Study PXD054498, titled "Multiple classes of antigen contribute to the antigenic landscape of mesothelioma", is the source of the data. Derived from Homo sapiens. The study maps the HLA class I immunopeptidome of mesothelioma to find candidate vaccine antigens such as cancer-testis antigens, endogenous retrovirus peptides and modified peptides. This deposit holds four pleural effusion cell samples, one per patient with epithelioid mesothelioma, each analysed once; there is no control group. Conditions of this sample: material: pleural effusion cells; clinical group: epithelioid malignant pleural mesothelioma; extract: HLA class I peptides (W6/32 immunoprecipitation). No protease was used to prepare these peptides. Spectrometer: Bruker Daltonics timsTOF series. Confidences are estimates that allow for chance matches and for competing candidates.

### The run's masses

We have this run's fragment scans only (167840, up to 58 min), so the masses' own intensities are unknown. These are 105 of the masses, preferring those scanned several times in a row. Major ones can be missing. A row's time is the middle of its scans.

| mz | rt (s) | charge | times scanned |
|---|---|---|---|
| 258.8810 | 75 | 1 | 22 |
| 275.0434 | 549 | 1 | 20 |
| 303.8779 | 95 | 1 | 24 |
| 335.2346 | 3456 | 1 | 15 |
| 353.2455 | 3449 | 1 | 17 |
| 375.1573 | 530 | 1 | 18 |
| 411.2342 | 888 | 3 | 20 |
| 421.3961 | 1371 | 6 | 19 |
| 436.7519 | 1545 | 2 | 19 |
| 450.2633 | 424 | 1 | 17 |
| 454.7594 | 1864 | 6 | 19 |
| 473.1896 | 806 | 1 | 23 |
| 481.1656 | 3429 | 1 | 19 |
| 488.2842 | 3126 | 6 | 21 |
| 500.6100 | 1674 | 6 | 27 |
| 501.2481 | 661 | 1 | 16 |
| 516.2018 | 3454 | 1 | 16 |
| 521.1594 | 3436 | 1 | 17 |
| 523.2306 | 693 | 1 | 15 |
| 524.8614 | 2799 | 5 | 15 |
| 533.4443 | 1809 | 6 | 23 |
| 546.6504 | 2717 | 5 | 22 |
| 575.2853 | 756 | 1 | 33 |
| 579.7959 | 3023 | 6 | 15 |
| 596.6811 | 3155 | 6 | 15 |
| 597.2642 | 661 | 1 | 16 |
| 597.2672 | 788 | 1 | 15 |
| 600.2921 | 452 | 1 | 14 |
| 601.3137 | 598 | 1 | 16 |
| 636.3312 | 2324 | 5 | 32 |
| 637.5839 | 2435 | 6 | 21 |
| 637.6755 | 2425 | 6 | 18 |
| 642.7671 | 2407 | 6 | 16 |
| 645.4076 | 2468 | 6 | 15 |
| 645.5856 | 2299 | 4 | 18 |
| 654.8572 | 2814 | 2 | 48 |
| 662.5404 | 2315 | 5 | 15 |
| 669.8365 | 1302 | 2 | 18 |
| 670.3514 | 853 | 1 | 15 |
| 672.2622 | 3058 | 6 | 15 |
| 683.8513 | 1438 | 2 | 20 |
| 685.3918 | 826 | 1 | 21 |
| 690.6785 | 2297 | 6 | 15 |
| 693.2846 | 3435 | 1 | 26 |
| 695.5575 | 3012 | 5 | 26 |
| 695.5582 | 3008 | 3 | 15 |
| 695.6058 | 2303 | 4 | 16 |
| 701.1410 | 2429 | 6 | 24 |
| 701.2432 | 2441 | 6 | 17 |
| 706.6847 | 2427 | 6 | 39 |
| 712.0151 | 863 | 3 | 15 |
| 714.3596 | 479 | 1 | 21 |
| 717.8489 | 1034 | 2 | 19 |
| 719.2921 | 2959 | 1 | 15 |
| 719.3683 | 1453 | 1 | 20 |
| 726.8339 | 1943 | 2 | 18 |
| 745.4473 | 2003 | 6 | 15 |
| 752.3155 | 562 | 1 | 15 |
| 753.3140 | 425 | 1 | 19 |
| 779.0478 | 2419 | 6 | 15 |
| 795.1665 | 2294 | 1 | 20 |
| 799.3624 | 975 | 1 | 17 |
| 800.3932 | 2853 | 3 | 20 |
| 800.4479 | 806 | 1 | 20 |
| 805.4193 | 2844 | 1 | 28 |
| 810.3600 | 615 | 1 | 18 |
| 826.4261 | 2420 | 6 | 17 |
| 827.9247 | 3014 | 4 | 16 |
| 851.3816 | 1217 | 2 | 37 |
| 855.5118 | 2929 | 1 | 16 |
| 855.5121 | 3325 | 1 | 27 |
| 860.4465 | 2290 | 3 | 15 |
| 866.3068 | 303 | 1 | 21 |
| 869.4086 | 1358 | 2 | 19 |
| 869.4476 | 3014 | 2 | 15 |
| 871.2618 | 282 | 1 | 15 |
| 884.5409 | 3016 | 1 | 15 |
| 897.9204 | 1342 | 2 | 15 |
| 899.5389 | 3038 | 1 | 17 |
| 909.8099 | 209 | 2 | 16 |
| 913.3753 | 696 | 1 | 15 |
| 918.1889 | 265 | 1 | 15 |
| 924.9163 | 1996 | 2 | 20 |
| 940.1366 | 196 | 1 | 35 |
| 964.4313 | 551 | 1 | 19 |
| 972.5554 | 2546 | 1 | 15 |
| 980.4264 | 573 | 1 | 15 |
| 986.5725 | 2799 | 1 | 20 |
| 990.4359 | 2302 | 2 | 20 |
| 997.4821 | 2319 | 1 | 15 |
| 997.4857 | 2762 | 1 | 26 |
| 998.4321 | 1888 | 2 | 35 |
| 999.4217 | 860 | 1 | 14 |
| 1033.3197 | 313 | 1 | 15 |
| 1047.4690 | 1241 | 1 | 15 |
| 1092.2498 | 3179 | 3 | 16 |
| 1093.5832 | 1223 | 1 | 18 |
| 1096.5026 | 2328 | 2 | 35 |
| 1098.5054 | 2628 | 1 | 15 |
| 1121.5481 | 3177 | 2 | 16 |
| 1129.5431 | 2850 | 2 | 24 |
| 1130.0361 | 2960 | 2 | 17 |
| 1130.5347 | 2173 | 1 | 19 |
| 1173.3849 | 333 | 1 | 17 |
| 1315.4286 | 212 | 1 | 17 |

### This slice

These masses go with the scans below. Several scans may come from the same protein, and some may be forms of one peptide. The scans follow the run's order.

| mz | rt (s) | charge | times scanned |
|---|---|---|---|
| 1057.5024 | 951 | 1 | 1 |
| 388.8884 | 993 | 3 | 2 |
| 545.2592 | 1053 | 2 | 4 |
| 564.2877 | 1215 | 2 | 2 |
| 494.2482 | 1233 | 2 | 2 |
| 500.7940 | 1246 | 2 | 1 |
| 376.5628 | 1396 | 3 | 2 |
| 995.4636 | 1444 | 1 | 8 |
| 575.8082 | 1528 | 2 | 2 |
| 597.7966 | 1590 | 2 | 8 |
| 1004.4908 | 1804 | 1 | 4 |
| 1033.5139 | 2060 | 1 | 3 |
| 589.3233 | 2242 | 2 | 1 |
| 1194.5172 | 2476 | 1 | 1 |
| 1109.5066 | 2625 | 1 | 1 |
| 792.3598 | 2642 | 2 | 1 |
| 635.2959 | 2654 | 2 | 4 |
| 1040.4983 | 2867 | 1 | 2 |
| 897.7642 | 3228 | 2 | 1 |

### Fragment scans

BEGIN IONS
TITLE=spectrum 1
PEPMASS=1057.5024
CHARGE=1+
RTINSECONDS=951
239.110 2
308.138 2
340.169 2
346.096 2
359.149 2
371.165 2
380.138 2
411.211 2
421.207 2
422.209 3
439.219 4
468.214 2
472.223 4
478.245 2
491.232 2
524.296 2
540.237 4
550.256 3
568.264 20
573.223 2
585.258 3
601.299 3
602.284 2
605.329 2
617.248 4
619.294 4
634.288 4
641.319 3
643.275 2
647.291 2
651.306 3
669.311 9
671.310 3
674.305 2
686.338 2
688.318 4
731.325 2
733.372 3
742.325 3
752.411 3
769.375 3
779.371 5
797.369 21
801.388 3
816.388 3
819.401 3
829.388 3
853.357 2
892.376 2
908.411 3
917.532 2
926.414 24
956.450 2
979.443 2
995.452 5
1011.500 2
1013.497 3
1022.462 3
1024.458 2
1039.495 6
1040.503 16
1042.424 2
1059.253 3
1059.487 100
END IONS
Identified fragments: 619.294 is y5; 819.401 is y7 +SL; 956.450 is y8 +H; 239.110 is b2 +TH; 439.219 is b4 +SL; 568.264 is b5 +E; 669.311 is b6 +T; 797.369 is b7 +Q; 926.414 is b8 +E; 472.223 is y4-H2O; 801.388 is y7-H2O; 421.207 is b4-H2O; 550.256 is b5-H2O; 651.306 is b6-H2O; 779.371 is b7-H2O; 908.411 is b8-H2O; 641.319 is a6; 769.375 is a7; 1039.495 is p-H2O; 359.149 is internal ETQ
Top candidate: THSLETQEL
Assignment confidence: 99%

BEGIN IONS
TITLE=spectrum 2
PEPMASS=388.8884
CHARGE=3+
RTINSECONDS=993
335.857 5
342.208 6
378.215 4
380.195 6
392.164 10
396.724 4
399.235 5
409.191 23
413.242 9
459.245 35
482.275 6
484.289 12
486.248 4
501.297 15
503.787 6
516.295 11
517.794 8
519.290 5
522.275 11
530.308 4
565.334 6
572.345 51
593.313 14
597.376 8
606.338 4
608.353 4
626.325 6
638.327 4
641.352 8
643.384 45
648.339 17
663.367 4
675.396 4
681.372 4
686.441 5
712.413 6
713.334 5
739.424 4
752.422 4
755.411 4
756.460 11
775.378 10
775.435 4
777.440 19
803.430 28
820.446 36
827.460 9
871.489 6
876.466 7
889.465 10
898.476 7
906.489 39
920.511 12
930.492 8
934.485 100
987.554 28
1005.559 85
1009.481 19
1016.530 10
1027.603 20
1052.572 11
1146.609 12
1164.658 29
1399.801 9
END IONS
Identified fragments: 572.345 is y5; 643.384 is y6 +A; 756.460 is y7 +L; 871.489 is y8 +D; 1027.603 is y9 +R; 409.191 is b3 +HRD; 522.275 is b4 +L; 593.313 is b5 +A; 820.446 is b7 +AR; 934.485 is b8 +N; 484.289 is y4-NH3; 392.164 is b3-NH3; 803.430 is b7-NH3; 1016.530 is b9-NH3; 906.489 is a8; 1164.658 is p
Top candidate: HRDLAARNVL
Assignment confidence: 90%
Alternative assignments: HRDIAARNVL, probability 10%
These differ only by I and L, which have the same mass.

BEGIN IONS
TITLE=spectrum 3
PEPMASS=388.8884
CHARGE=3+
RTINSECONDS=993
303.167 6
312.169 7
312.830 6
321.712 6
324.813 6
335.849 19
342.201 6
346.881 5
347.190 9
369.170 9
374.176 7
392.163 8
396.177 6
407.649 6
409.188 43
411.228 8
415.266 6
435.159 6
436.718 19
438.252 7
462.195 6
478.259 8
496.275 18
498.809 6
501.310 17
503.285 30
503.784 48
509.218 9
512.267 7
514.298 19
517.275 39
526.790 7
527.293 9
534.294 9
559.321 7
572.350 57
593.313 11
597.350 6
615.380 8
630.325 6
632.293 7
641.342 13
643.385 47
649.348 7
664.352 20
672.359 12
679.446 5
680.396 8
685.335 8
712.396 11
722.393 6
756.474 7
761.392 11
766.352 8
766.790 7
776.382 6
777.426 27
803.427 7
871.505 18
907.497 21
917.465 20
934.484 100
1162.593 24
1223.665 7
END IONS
Same precursor as scan 2 and at about the same time. The peaks in common include scan 2's b3, b5, b8, y5, y6, y7 and y8.
Identified fragments: 501.310 is y4; 572.350 is y5 +A; 643.385 is y6 +A; 756.474 is y7 +L; 871.505 is y8 +D; 514.298 is y9++ +R; 409.188 is b3 +HRD; 593.313 is b5 +LA; 664.352 is b6 +A; 934.484 is b8 +RN; 517.275 is b9++ +V; 392.163 is b3-NH3; 803.427 is b7-NH3; 917.465 is b8-NH3
Top candidate: HRDLAARNVL
Assignment confidence: 90%
Alternative assignments: HRDIAARNVL, probability 10%
These differ only by I and L, which have the same mass.

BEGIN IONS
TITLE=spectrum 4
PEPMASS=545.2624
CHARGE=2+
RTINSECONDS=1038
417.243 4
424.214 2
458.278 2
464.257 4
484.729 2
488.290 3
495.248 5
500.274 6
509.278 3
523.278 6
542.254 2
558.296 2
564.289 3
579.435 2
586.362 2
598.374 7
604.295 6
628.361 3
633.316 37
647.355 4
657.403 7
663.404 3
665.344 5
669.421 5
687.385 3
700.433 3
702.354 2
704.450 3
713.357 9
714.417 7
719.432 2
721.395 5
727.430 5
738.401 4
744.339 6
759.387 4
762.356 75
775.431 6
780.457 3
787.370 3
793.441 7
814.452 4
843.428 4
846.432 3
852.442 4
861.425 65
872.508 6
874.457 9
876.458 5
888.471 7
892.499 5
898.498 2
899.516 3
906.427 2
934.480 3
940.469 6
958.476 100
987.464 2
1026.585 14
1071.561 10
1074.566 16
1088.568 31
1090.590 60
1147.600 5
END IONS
Identified fragments: 417.243 is y3 +LER; 633.316 is y5 +SE; 762.356 is y6 +E; 861.425 is y7 +V; 958.476 is y8 +P; 940.469 is y8-H2O
Top candidate: MPVESELER
Assignment confidence: 99%

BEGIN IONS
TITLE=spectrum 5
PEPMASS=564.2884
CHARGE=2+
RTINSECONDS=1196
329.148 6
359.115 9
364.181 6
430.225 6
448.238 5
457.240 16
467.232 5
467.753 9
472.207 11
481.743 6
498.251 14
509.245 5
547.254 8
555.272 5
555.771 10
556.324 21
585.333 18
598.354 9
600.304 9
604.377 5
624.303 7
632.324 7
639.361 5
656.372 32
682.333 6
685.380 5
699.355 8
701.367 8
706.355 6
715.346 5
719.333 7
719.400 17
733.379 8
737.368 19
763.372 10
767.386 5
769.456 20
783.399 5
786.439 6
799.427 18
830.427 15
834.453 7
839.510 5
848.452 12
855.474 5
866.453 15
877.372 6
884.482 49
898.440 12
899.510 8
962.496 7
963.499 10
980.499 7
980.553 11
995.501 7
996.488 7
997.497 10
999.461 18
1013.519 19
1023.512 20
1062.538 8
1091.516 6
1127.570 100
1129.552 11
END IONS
Identified fragments: 329.148 is y2 +YF; 457.240 is y3 +K; 585.333 is y4 +K; 656.372 is y5 +A; 769.456 is y6 +L; 884.482 is y7 +D; 1013.519 is y8 +E; 359.115 is b3 +NED; 472.207 is b4 +L; 799.427 is b7 +AKK; 962.496 is b8 +Y; 481.743 is b8++; 639.361 is y5-NH3; 866.453 is y7-H2O; 995.501 is y8-H2O; 996.488 is y8-NH3; 498.251 is y8-H2O++; 555.272 is p-H2O++; 555.771 is p-NH3++; 1127.570 is p
Top candidate: NEDLAKKYF
Assignment confidence: 99%

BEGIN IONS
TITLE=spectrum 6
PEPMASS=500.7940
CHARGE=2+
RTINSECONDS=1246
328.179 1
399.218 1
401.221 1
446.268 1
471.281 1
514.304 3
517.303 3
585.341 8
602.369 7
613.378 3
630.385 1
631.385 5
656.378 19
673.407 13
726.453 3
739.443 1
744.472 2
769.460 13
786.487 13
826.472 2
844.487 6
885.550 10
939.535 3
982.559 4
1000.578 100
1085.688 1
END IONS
Identified fragments: 602.369 is y5; 673.407 is y6 +A; 786.487 is y7 +I; 885.550 is y8 +V; 328.179 is b3 +DVI; 399.218 is b4 +A; 739.443 is b7 +ALR; 826.472 is b8 +S; 401.221 is y3-NH3; 514.304 is y4-NH3; 585.341 is y5-NH3; 656.378 is y6-NH3; 769.460 is y7-NH3; 1000.578 is p
Top candidate: DVIAALRSR
Assignment confidence: 99%

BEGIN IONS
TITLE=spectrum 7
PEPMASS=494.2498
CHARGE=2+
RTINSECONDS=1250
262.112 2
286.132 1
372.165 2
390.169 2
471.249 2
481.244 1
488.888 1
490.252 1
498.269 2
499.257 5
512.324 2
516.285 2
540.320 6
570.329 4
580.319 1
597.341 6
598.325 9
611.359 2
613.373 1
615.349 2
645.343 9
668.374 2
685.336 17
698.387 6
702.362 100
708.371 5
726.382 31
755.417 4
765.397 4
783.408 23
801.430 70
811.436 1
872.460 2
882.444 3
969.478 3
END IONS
Identified fragments: 262.112 is y2 +GW; 390.169 is y3 +Q; 645.343 is y5 +RV; 702.362 is y6 +G; 801.430 is y7 +V; 872.460 is y8 +A; 286.132 is b3 +DAV; 499.257 is b5 +GR; 598.325 is b6 +V; 726.382 is b7 +Q; 783.408 is b8 +G; 372.165 is y3-H2O; 685.336 is y6-NH3; 481.244 is b5-H2O; 580.319 is b6-H2O; 708.371 is b7-H2O; 765.397 is b8-H2O; 570.329 is a6; 698.387 is a7; 755.417 is a8
Top candidate: DAVGRVQGW
Assignment confidence: 99%

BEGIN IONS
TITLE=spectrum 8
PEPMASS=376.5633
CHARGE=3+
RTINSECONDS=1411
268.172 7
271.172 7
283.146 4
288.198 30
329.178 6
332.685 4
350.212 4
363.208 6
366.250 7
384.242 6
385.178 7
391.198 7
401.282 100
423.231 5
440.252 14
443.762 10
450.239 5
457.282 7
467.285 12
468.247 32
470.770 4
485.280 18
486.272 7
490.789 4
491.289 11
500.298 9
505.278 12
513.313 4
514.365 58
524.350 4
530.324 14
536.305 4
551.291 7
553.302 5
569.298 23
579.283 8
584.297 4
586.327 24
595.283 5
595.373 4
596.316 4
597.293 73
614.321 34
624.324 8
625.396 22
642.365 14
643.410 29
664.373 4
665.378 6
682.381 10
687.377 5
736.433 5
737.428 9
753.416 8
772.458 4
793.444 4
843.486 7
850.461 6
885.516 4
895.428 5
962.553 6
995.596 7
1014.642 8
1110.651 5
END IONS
Identified fragments: 288.198 is y2 +RL; 401.282 is y3 +L; 514.365 is y4 +I; 643.410 is y5 +E; 772.458 is y6 +E; 843.486 is y7 +A; 500.298 is y8++ +R; 485.280 is b4; 614.321 is b5 +E; 271.172 is y2-NH3; 625.396 is y5-H2O; 491.289 is y8-H2O++; 268.172 is b2-NH3; 468.247 is b4-NH3; 596.316 is b5-H2O; 597.293 is b5-NH3; 457.282 is a4; 586.327 is a5
Top candidate: KRAEEILRL
Assignment confidence: 95%

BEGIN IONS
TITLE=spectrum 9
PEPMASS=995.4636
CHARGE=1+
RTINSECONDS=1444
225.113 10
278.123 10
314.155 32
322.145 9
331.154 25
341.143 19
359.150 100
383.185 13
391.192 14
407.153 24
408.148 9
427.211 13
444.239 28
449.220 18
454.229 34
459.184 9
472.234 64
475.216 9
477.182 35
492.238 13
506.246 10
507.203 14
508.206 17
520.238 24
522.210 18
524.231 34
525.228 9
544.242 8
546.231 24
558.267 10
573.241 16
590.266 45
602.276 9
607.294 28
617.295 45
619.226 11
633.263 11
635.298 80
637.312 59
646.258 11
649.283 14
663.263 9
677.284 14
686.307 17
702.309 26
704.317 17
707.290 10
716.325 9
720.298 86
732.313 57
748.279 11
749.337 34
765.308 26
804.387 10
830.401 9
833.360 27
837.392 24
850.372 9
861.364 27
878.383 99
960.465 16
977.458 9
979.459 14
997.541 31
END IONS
Identified fragments: 524.231 is y4; 637.312 is y5 +I; 837.392 is y7 +AE; 359.150 is b4; 472.234 is b5 +I; 635.298 is b6 +Y; 749.337 is b7 +N; 878.383 is b8 +E; 507.203 is y4-NH3; 341.143 is b4-H2O; 454.229 is b5-H2O; 617.295 is b6-H2O; 732.313 is b7-NH3; 861.364 is b8-NH3; 331.154 is a4; 444.239 is a5; 607.294 is a6; 977.458 is p-H2O; 391.192 is internal IYN; 407.153 is internal YNE; 520.238 is internal EIYN; 525.228 is y4 isotope
Top candidate: SAAEIYNEV
Assignment confidence: 99%

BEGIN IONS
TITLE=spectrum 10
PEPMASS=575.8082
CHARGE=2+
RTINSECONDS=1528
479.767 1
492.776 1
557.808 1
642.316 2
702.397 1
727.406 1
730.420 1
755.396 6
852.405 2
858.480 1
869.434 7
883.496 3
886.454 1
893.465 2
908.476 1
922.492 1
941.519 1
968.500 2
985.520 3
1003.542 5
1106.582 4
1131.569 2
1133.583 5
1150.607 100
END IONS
Identified fragments: 893.465 is y7; 886.454 is b7; 985.520 is b8 +V; 755.396 is b6-NH3; 869.434 is b7-NH3; 968.500 is b8-NH3; 858.480 is a7; 1150.607 is p
Top candidate: TRMRINNVF
Assignment confidence: 90%

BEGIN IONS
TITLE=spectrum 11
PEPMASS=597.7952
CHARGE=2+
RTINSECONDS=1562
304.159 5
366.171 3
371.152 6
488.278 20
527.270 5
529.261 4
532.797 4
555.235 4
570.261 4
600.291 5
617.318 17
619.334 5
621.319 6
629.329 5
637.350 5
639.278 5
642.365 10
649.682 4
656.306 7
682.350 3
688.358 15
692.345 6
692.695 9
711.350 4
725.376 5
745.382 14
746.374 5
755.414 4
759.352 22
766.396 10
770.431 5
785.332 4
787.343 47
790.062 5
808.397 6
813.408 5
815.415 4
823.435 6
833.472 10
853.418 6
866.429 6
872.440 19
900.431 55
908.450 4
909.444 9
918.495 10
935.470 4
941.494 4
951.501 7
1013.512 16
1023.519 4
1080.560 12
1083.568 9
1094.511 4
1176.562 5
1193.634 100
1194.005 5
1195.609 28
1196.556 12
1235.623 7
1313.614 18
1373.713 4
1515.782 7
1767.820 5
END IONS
Identified fragments: 823.435 is y6; 951.501 is y7 +Q; 656.306 is b5; 787.343 is b6 +M; 900.431 is b7 +L; 1013.512 is b8 +L; 639.278 is b5-NH3; 759.352 is a6; 872.440 is a7
Top candidate: NEQRQMLLY
Assignment confidence: 99%

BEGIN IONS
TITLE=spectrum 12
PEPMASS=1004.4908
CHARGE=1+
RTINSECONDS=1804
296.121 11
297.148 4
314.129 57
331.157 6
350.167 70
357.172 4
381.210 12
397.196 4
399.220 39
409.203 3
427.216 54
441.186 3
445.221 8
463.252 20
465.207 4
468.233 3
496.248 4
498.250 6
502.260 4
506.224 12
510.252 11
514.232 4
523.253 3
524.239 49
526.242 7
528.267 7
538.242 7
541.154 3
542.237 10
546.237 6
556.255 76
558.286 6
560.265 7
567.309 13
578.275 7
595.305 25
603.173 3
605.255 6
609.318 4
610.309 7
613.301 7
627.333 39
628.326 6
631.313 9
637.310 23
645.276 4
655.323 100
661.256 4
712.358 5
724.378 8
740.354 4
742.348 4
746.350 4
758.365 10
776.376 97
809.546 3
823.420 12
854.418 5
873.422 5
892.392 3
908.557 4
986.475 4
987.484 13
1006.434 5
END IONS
Identified fragments: 350.167 is y3 +PAY; 463.252 is y4 +L; 578.275 is y5 +D; 776.376 is y7 +PT; 427.216 is b4; 542.237 is b5 +D; 655.323 is b6 +L; 823.420 is b8 +PA; 560.265 is y5-H2O; 758.365 is y7-H2O; 409.203 is b4-H2O; 524.239 is b5-H2O; 637.310 is b6-H2O; 399.220 is a4; 627.333 is a6; 986.475 is p-H2O; 296.121 is internal PTD-H2O; 314.129 is internal PTD; 595.305 is internal PTDLPA; 628.326 is a6 isotope
Top candidate: EVPTDLPAY
Assignment confidence: 99%

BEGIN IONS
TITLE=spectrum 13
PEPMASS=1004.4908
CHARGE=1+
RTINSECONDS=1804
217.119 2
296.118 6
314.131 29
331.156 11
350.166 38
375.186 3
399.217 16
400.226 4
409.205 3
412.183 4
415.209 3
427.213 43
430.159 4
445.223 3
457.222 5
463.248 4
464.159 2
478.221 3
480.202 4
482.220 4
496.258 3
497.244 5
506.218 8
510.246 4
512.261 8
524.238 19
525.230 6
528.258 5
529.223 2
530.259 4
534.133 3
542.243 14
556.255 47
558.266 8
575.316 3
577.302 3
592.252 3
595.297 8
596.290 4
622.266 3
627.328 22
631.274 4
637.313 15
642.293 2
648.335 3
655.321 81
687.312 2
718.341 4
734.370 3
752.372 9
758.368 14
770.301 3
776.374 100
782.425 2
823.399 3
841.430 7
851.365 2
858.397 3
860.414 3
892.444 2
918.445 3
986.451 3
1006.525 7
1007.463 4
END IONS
Same precursor as scan 12 and at about the same time. Recurring here: that scan's b4, b5, b6, y3, y4 and y7.
Identified fragments: 350.166 is y3 +PAY; 463.248 is y4 +L; 776.374 is y7 +PTD; 427.213 is b4; 542.243 is b5 +D; 655.321 is b6 +L; 752.372 is b7 +P; 758.368 is y7-H2O; 409.205 is b4-H2O; 637.313 is b6-H2O; 399.217 is a4; 627.328 is a6; 296.118 is internal PTD-H2O; 314.131 is internal PTD; 595.297 is internal PTDLPA; 400.226 is a4 isotope; 596.290 is internal PTDLPA isotope
Top candidate: EVPTDLPAY
Assignment confidence: 99%

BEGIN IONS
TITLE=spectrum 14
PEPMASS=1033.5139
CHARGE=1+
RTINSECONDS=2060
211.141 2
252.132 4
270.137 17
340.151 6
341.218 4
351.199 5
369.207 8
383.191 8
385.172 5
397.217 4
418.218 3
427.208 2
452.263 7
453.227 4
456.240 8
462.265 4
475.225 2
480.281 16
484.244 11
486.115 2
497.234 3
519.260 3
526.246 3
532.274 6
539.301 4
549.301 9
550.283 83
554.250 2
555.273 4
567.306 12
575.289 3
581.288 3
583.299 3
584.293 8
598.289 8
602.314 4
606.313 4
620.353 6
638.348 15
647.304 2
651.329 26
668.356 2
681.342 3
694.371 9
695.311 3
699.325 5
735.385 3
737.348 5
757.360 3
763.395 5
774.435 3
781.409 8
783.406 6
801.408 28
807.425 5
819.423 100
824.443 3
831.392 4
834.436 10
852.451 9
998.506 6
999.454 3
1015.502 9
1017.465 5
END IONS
Identified fragments: 340.151 is y3 +SAY; 453.227 is y4 +L; 550.283 is y5 +P; 651.329 is y6 +T; 819.423 is y8 +PA; 383.191 is b4; 484.244 is b5 +T; 581.288 is b6 +P; 694.371 is b7 +L; 781.409 is b8 +S; 852.451 is b9 +A; 532.274 is y5-H2O; 801.408 is y8-H2O; 763.395 is b8-H2O; 834.436 is b9-H2O; 456.240 is a5; 824.443 is a9; 1015.502 is p-H2O; 211.141 is internal PL; 369.207 is internal VPAT; 480.281 is internal PATPL; 567.306 is internal PATPLS
Top candidate: DVPATPLSAY
Assignment confidence: 99%

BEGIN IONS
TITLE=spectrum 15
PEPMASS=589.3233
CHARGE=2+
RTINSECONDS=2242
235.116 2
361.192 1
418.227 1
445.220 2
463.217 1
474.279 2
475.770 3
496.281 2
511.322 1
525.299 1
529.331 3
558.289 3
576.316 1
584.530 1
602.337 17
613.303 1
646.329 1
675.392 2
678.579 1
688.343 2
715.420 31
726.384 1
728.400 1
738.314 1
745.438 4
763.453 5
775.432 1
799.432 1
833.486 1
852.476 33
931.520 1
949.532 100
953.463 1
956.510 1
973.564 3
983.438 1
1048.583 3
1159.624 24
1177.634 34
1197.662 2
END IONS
Identified fragments: 361.192 is y2 +RW; 474.279 is y3 +L; 602.337 is y4 +Q; 715.420 is y5 +I; 852.476 is y6 +H; 949.532 is y7 +P; 1048.583 is y8 +V; 463.217 is b4; 576.316 is b5 +I; 973.564 is b8 +QLR; 418.227 is y6-NH3++; 445.220 is b4-H2O; 558.289 is b5-H2O; 799.432 is b7-H2O; 956.510 is b8-NH3; 1177.634 is p; 235.116 is internal PH; 745.438 is internal PHIQLR
Top candidate: EVPHIQLRW
Assignment confidence: 99%

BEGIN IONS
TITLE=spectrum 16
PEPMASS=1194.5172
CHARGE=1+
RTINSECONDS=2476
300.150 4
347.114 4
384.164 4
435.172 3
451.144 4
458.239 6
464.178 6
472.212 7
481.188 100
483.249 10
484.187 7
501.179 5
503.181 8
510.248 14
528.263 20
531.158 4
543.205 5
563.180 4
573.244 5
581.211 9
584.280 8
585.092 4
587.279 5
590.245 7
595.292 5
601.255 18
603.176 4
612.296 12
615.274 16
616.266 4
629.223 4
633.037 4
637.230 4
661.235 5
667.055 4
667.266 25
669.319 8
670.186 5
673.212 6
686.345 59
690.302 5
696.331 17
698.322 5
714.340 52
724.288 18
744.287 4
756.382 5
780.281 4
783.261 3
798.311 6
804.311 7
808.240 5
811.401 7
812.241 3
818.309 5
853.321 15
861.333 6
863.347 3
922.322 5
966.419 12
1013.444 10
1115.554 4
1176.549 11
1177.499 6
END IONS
Identified fragments: 481.188 is y4; 667.266 is y5 +W; 724.288 is y6 +G; 853.321 is y7 +E; 966.419 is y8 +L; 528.263 is b5; 714.340 is b6 +W; 811.401 is b7 +P; 1013.444 is b9 +DS; 510.248 is b5-H2O; 696.331 is b6-H2O; 686.345 is a6; 1177.499 is p-NH3; 300.150 is internal LEG
Top candidate: EVLEGWPDSY
Assignment confidence: 99%

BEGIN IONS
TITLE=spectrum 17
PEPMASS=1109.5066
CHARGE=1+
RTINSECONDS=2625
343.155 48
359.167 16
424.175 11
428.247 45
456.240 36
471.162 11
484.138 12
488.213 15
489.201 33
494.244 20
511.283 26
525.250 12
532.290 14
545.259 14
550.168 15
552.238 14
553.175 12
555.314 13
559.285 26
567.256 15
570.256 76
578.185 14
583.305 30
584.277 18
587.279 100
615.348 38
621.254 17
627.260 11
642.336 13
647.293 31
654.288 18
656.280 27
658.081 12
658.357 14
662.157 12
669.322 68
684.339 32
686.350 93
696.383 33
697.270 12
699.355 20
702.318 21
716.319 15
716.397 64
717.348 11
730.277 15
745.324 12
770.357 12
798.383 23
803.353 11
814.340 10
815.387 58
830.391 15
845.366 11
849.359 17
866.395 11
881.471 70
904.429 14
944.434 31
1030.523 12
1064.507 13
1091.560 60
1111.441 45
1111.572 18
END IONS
Identified fragments: 424.175 is y3 +EEF; 654.288 is y5 +MV; 343.155 is b3 +VEN; 456.240 is b4 +I; 587.279 is b5 +M; 686.350 is b6 +V; 815.387 is b7 +E; 944.434 is b8 +E; 570.256 is b5-NH3; 669.322 is b6-NH3; 428.247 is a4; 559.285 is a5; 658.357 is a6; 359.167 is internal NIM; 488.213 is internal ENIM; 489.201 is internal MVEE
Top candidate: VENIMVEEF
Assignment confidence: 99%

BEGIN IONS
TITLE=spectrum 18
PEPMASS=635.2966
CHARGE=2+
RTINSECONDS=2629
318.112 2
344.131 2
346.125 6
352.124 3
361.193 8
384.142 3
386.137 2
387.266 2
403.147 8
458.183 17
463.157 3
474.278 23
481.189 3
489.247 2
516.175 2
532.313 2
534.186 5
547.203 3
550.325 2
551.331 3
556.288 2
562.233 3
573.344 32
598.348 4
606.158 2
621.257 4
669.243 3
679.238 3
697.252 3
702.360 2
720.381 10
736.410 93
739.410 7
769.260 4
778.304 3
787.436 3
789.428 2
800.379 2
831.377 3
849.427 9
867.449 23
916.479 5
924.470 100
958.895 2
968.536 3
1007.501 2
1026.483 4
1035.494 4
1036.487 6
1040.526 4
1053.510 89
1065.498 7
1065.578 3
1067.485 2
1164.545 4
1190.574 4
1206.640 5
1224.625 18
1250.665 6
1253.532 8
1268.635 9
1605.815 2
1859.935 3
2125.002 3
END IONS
Identified fragments: 361.193 is y2 +RW; 474.278 is y3 +L; 573.344 is y4 +V; 736.410 is y5 +Y; 867.449 is y6 +M; 924.470 is y7 +G; 1053.510 is y8 +E; 346.125 is b3 +SEE; 403.147 is b4 +G; 534.186 is b5 +M; 697.252 is b6 +Y; 1065.498 is b9 +VLR; 1035.494 is y8-H2O; 1036.487 is y8-NH3; 1164.545 is y9-H2O; 516.175 is b5-H2O; 679.238 is b6-H2O; 778.304 is b7-H2O; 669.243 is a6; 318.112 is internal EGM; 532.313 is internal YVLR
Top candidate: SEEGMYVLRW
Assignment confidence: 99%

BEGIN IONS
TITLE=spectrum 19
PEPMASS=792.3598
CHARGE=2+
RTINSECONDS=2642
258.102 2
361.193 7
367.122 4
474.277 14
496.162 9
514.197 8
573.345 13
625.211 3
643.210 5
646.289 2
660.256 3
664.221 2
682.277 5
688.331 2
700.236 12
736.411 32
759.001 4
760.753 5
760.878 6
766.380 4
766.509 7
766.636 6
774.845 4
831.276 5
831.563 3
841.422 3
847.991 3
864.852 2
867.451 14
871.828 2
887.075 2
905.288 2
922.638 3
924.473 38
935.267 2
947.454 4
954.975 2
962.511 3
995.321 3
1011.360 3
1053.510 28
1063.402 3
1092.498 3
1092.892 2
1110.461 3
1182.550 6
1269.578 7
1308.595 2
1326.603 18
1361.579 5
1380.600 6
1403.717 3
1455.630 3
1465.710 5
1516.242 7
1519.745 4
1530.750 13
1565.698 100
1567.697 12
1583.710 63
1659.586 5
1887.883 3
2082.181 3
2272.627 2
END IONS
Relative to scan 18, the neutral mass is about 314.13 Da heavier. Recurring here: scan 18's y2, y3, y4, y5, y6, y7 and y8. Moved by the same mass: that scan's b3 to 660.256 (b6 here), b6 to 1011.360 (b9 here).
Identified fragments: 361.193 is y2 +RW; 474.277 is y3 +L; 573.345 is y4 +V; 736.411 is y5 +Y; 867.451 is y6 +M; 924.473 is y7 +G; 1053.510 is y8 +E; 1182.550 is y9 +E; 1269.578 is y10 +S; 1326.603 is y11 +G; 1455.630 is y12 +E; 258.102 is b2 +QE; 660.256 is b6; 1011.360 is b9 +GMY; 1110.461 is b10 +V; 1308.595 is y11-H2O; 643.210 is b6-NH3; 700.236 is b7-NH3; 831.276 is b8-NH3; 1361.579 is b12-H2O; 1583.710 is p
Top candidate: QEGSEEGMYVLRW
Assignment confidence: 99%

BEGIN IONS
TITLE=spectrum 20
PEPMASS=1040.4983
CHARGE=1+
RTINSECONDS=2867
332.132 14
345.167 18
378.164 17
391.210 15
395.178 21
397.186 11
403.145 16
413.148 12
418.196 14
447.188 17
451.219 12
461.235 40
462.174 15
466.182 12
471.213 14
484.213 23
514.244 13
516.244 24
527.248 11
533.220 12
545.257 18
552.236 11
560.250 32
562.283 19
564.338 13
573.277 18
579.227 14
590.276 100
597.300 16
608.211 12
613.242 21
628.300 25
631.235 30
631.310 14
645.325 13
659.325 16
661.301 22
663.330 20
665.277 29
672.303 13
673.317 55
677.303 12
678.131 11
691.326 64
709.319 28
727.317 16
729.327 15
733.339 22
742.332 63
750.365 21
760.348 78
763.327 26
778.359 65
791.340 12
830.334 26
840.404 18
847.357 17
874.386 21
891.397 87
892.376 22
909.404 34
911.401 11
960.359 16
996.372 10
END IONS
Identified fragments: 451.219 is y4; 727.317 is y6 +FE; 840.404 is y7 +I; 461.235 is b4; 590.276 is b5 +E; 691.326 is b6 +T; 778.359 is b7 +S; 909.404 is b8 +M; 709.319 is y6-H2O; 673.317 is b6-H2O; 760.348 is b7-H2O; 891.397 is b8-H2O; 562.283 is a5; 663.330 is a6; 750.365 is a7; 378.164 is internal FET
Top candidate: AEIFETSML
Assignment confidence: 99%

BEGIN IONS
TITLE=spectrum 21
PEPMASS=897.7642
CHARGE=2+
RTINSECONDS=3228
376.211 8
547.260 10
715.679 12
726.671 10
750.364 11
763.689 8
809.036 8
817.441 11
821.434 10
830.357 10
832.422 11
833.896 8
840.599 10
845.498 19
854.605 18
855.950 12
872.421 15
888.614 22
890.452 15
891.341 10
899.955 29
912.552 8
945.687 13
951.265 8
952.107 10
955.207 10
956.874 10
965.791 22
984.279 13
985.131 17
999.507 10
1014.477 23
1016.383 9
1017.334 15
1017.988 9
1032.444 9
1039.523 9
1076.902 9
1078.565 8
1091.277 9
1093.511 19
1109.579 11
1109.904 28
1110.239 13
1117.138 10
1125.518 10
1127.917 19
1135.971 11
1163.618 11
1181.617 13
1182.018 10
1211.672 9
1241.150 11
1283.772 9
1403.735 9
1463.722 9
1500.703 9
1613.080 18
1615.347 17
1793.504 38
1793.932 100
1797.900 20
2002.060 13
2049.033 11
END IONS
Identified fragments: no ion series assigned
Top candidate: unidentified

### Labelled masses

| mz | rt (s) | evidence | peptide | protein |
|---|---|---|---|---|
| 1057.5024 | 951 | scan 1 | THSLETQEL | ZNF507 |
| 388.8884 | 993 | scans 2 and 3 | HRDLAARNVL | JAK1 (or a close relative) |
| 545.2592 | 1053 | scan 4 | MPVESELER | DENND11 |
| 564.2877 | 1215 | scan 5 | NEDLAKKYF | SNRK |
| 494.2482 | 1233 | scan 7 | DAVGRVQGW | ABCA7 |
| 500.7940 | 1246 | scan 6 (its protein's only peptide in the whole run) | DVIAALRSR | KIFC3 (rests on one peptide) |
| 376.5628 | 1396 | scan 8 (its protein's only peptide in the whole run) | KRAEEILRL | SNX15 (rests on one peptide) |
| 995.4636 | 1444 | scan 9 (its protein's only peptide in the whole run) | SAAEIYNEV | KIFC3 (rests on one peptide) |
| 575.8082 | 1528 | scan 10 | TRMRINNVF | JAK1 |
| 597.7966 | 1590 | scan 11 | NEQRQMLLY | DENND11 |
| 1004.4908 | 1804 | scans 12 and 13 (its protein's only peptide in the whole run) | EVPTDLPAY | TPBG (rests on one peptide) |
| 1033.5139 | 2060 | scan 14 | DVPATPLSAY | GAB2 |
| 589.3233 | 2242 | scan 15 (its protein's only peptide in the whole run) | EVPHIQLRW | GRIK3 (rests on one peptide) |
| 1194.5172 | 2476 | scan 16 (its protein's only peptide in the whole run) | EVLEGWPDSY | TLR1 (or a close relative) (rests on one peptide) |
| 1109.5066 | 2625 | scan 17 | VENIMVEEF | JAK1 |
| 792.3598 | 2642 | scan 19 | QEGSEEGMYVLRW | JAK1 |
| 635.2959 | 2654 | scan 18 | SEEGMYVLRW | JAK1 |
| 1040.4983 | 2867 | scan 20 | AEIFETSML | JAK1 |
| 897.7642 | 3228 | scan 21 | unknown | - |

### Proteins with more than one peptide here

- Scans 2, 3, 10, 17, 18, 19 and 20: 6 peptides of Tyrosine-protein kinase JAK1 (JAK1, P23458). These scans cover residues 236-244, 283-291, 455-467, 661-669 and 1001-1010 of its 1154 residues. 1 of the peptides could also come from a close relative.
- Scans 4 and 11: 2 peptides of DENN domain-containing protein 11 (DENND11, A4D1U4). These scans cover residues 139-147 and 365-373 of its 455 residues.
- Scans 6 and 9: 2 peptides of Kinesin-like protein KIFC3 (KIFC3, Q9BVG8). These scans cover residues 573-581 and 706-714 of its 833 residues.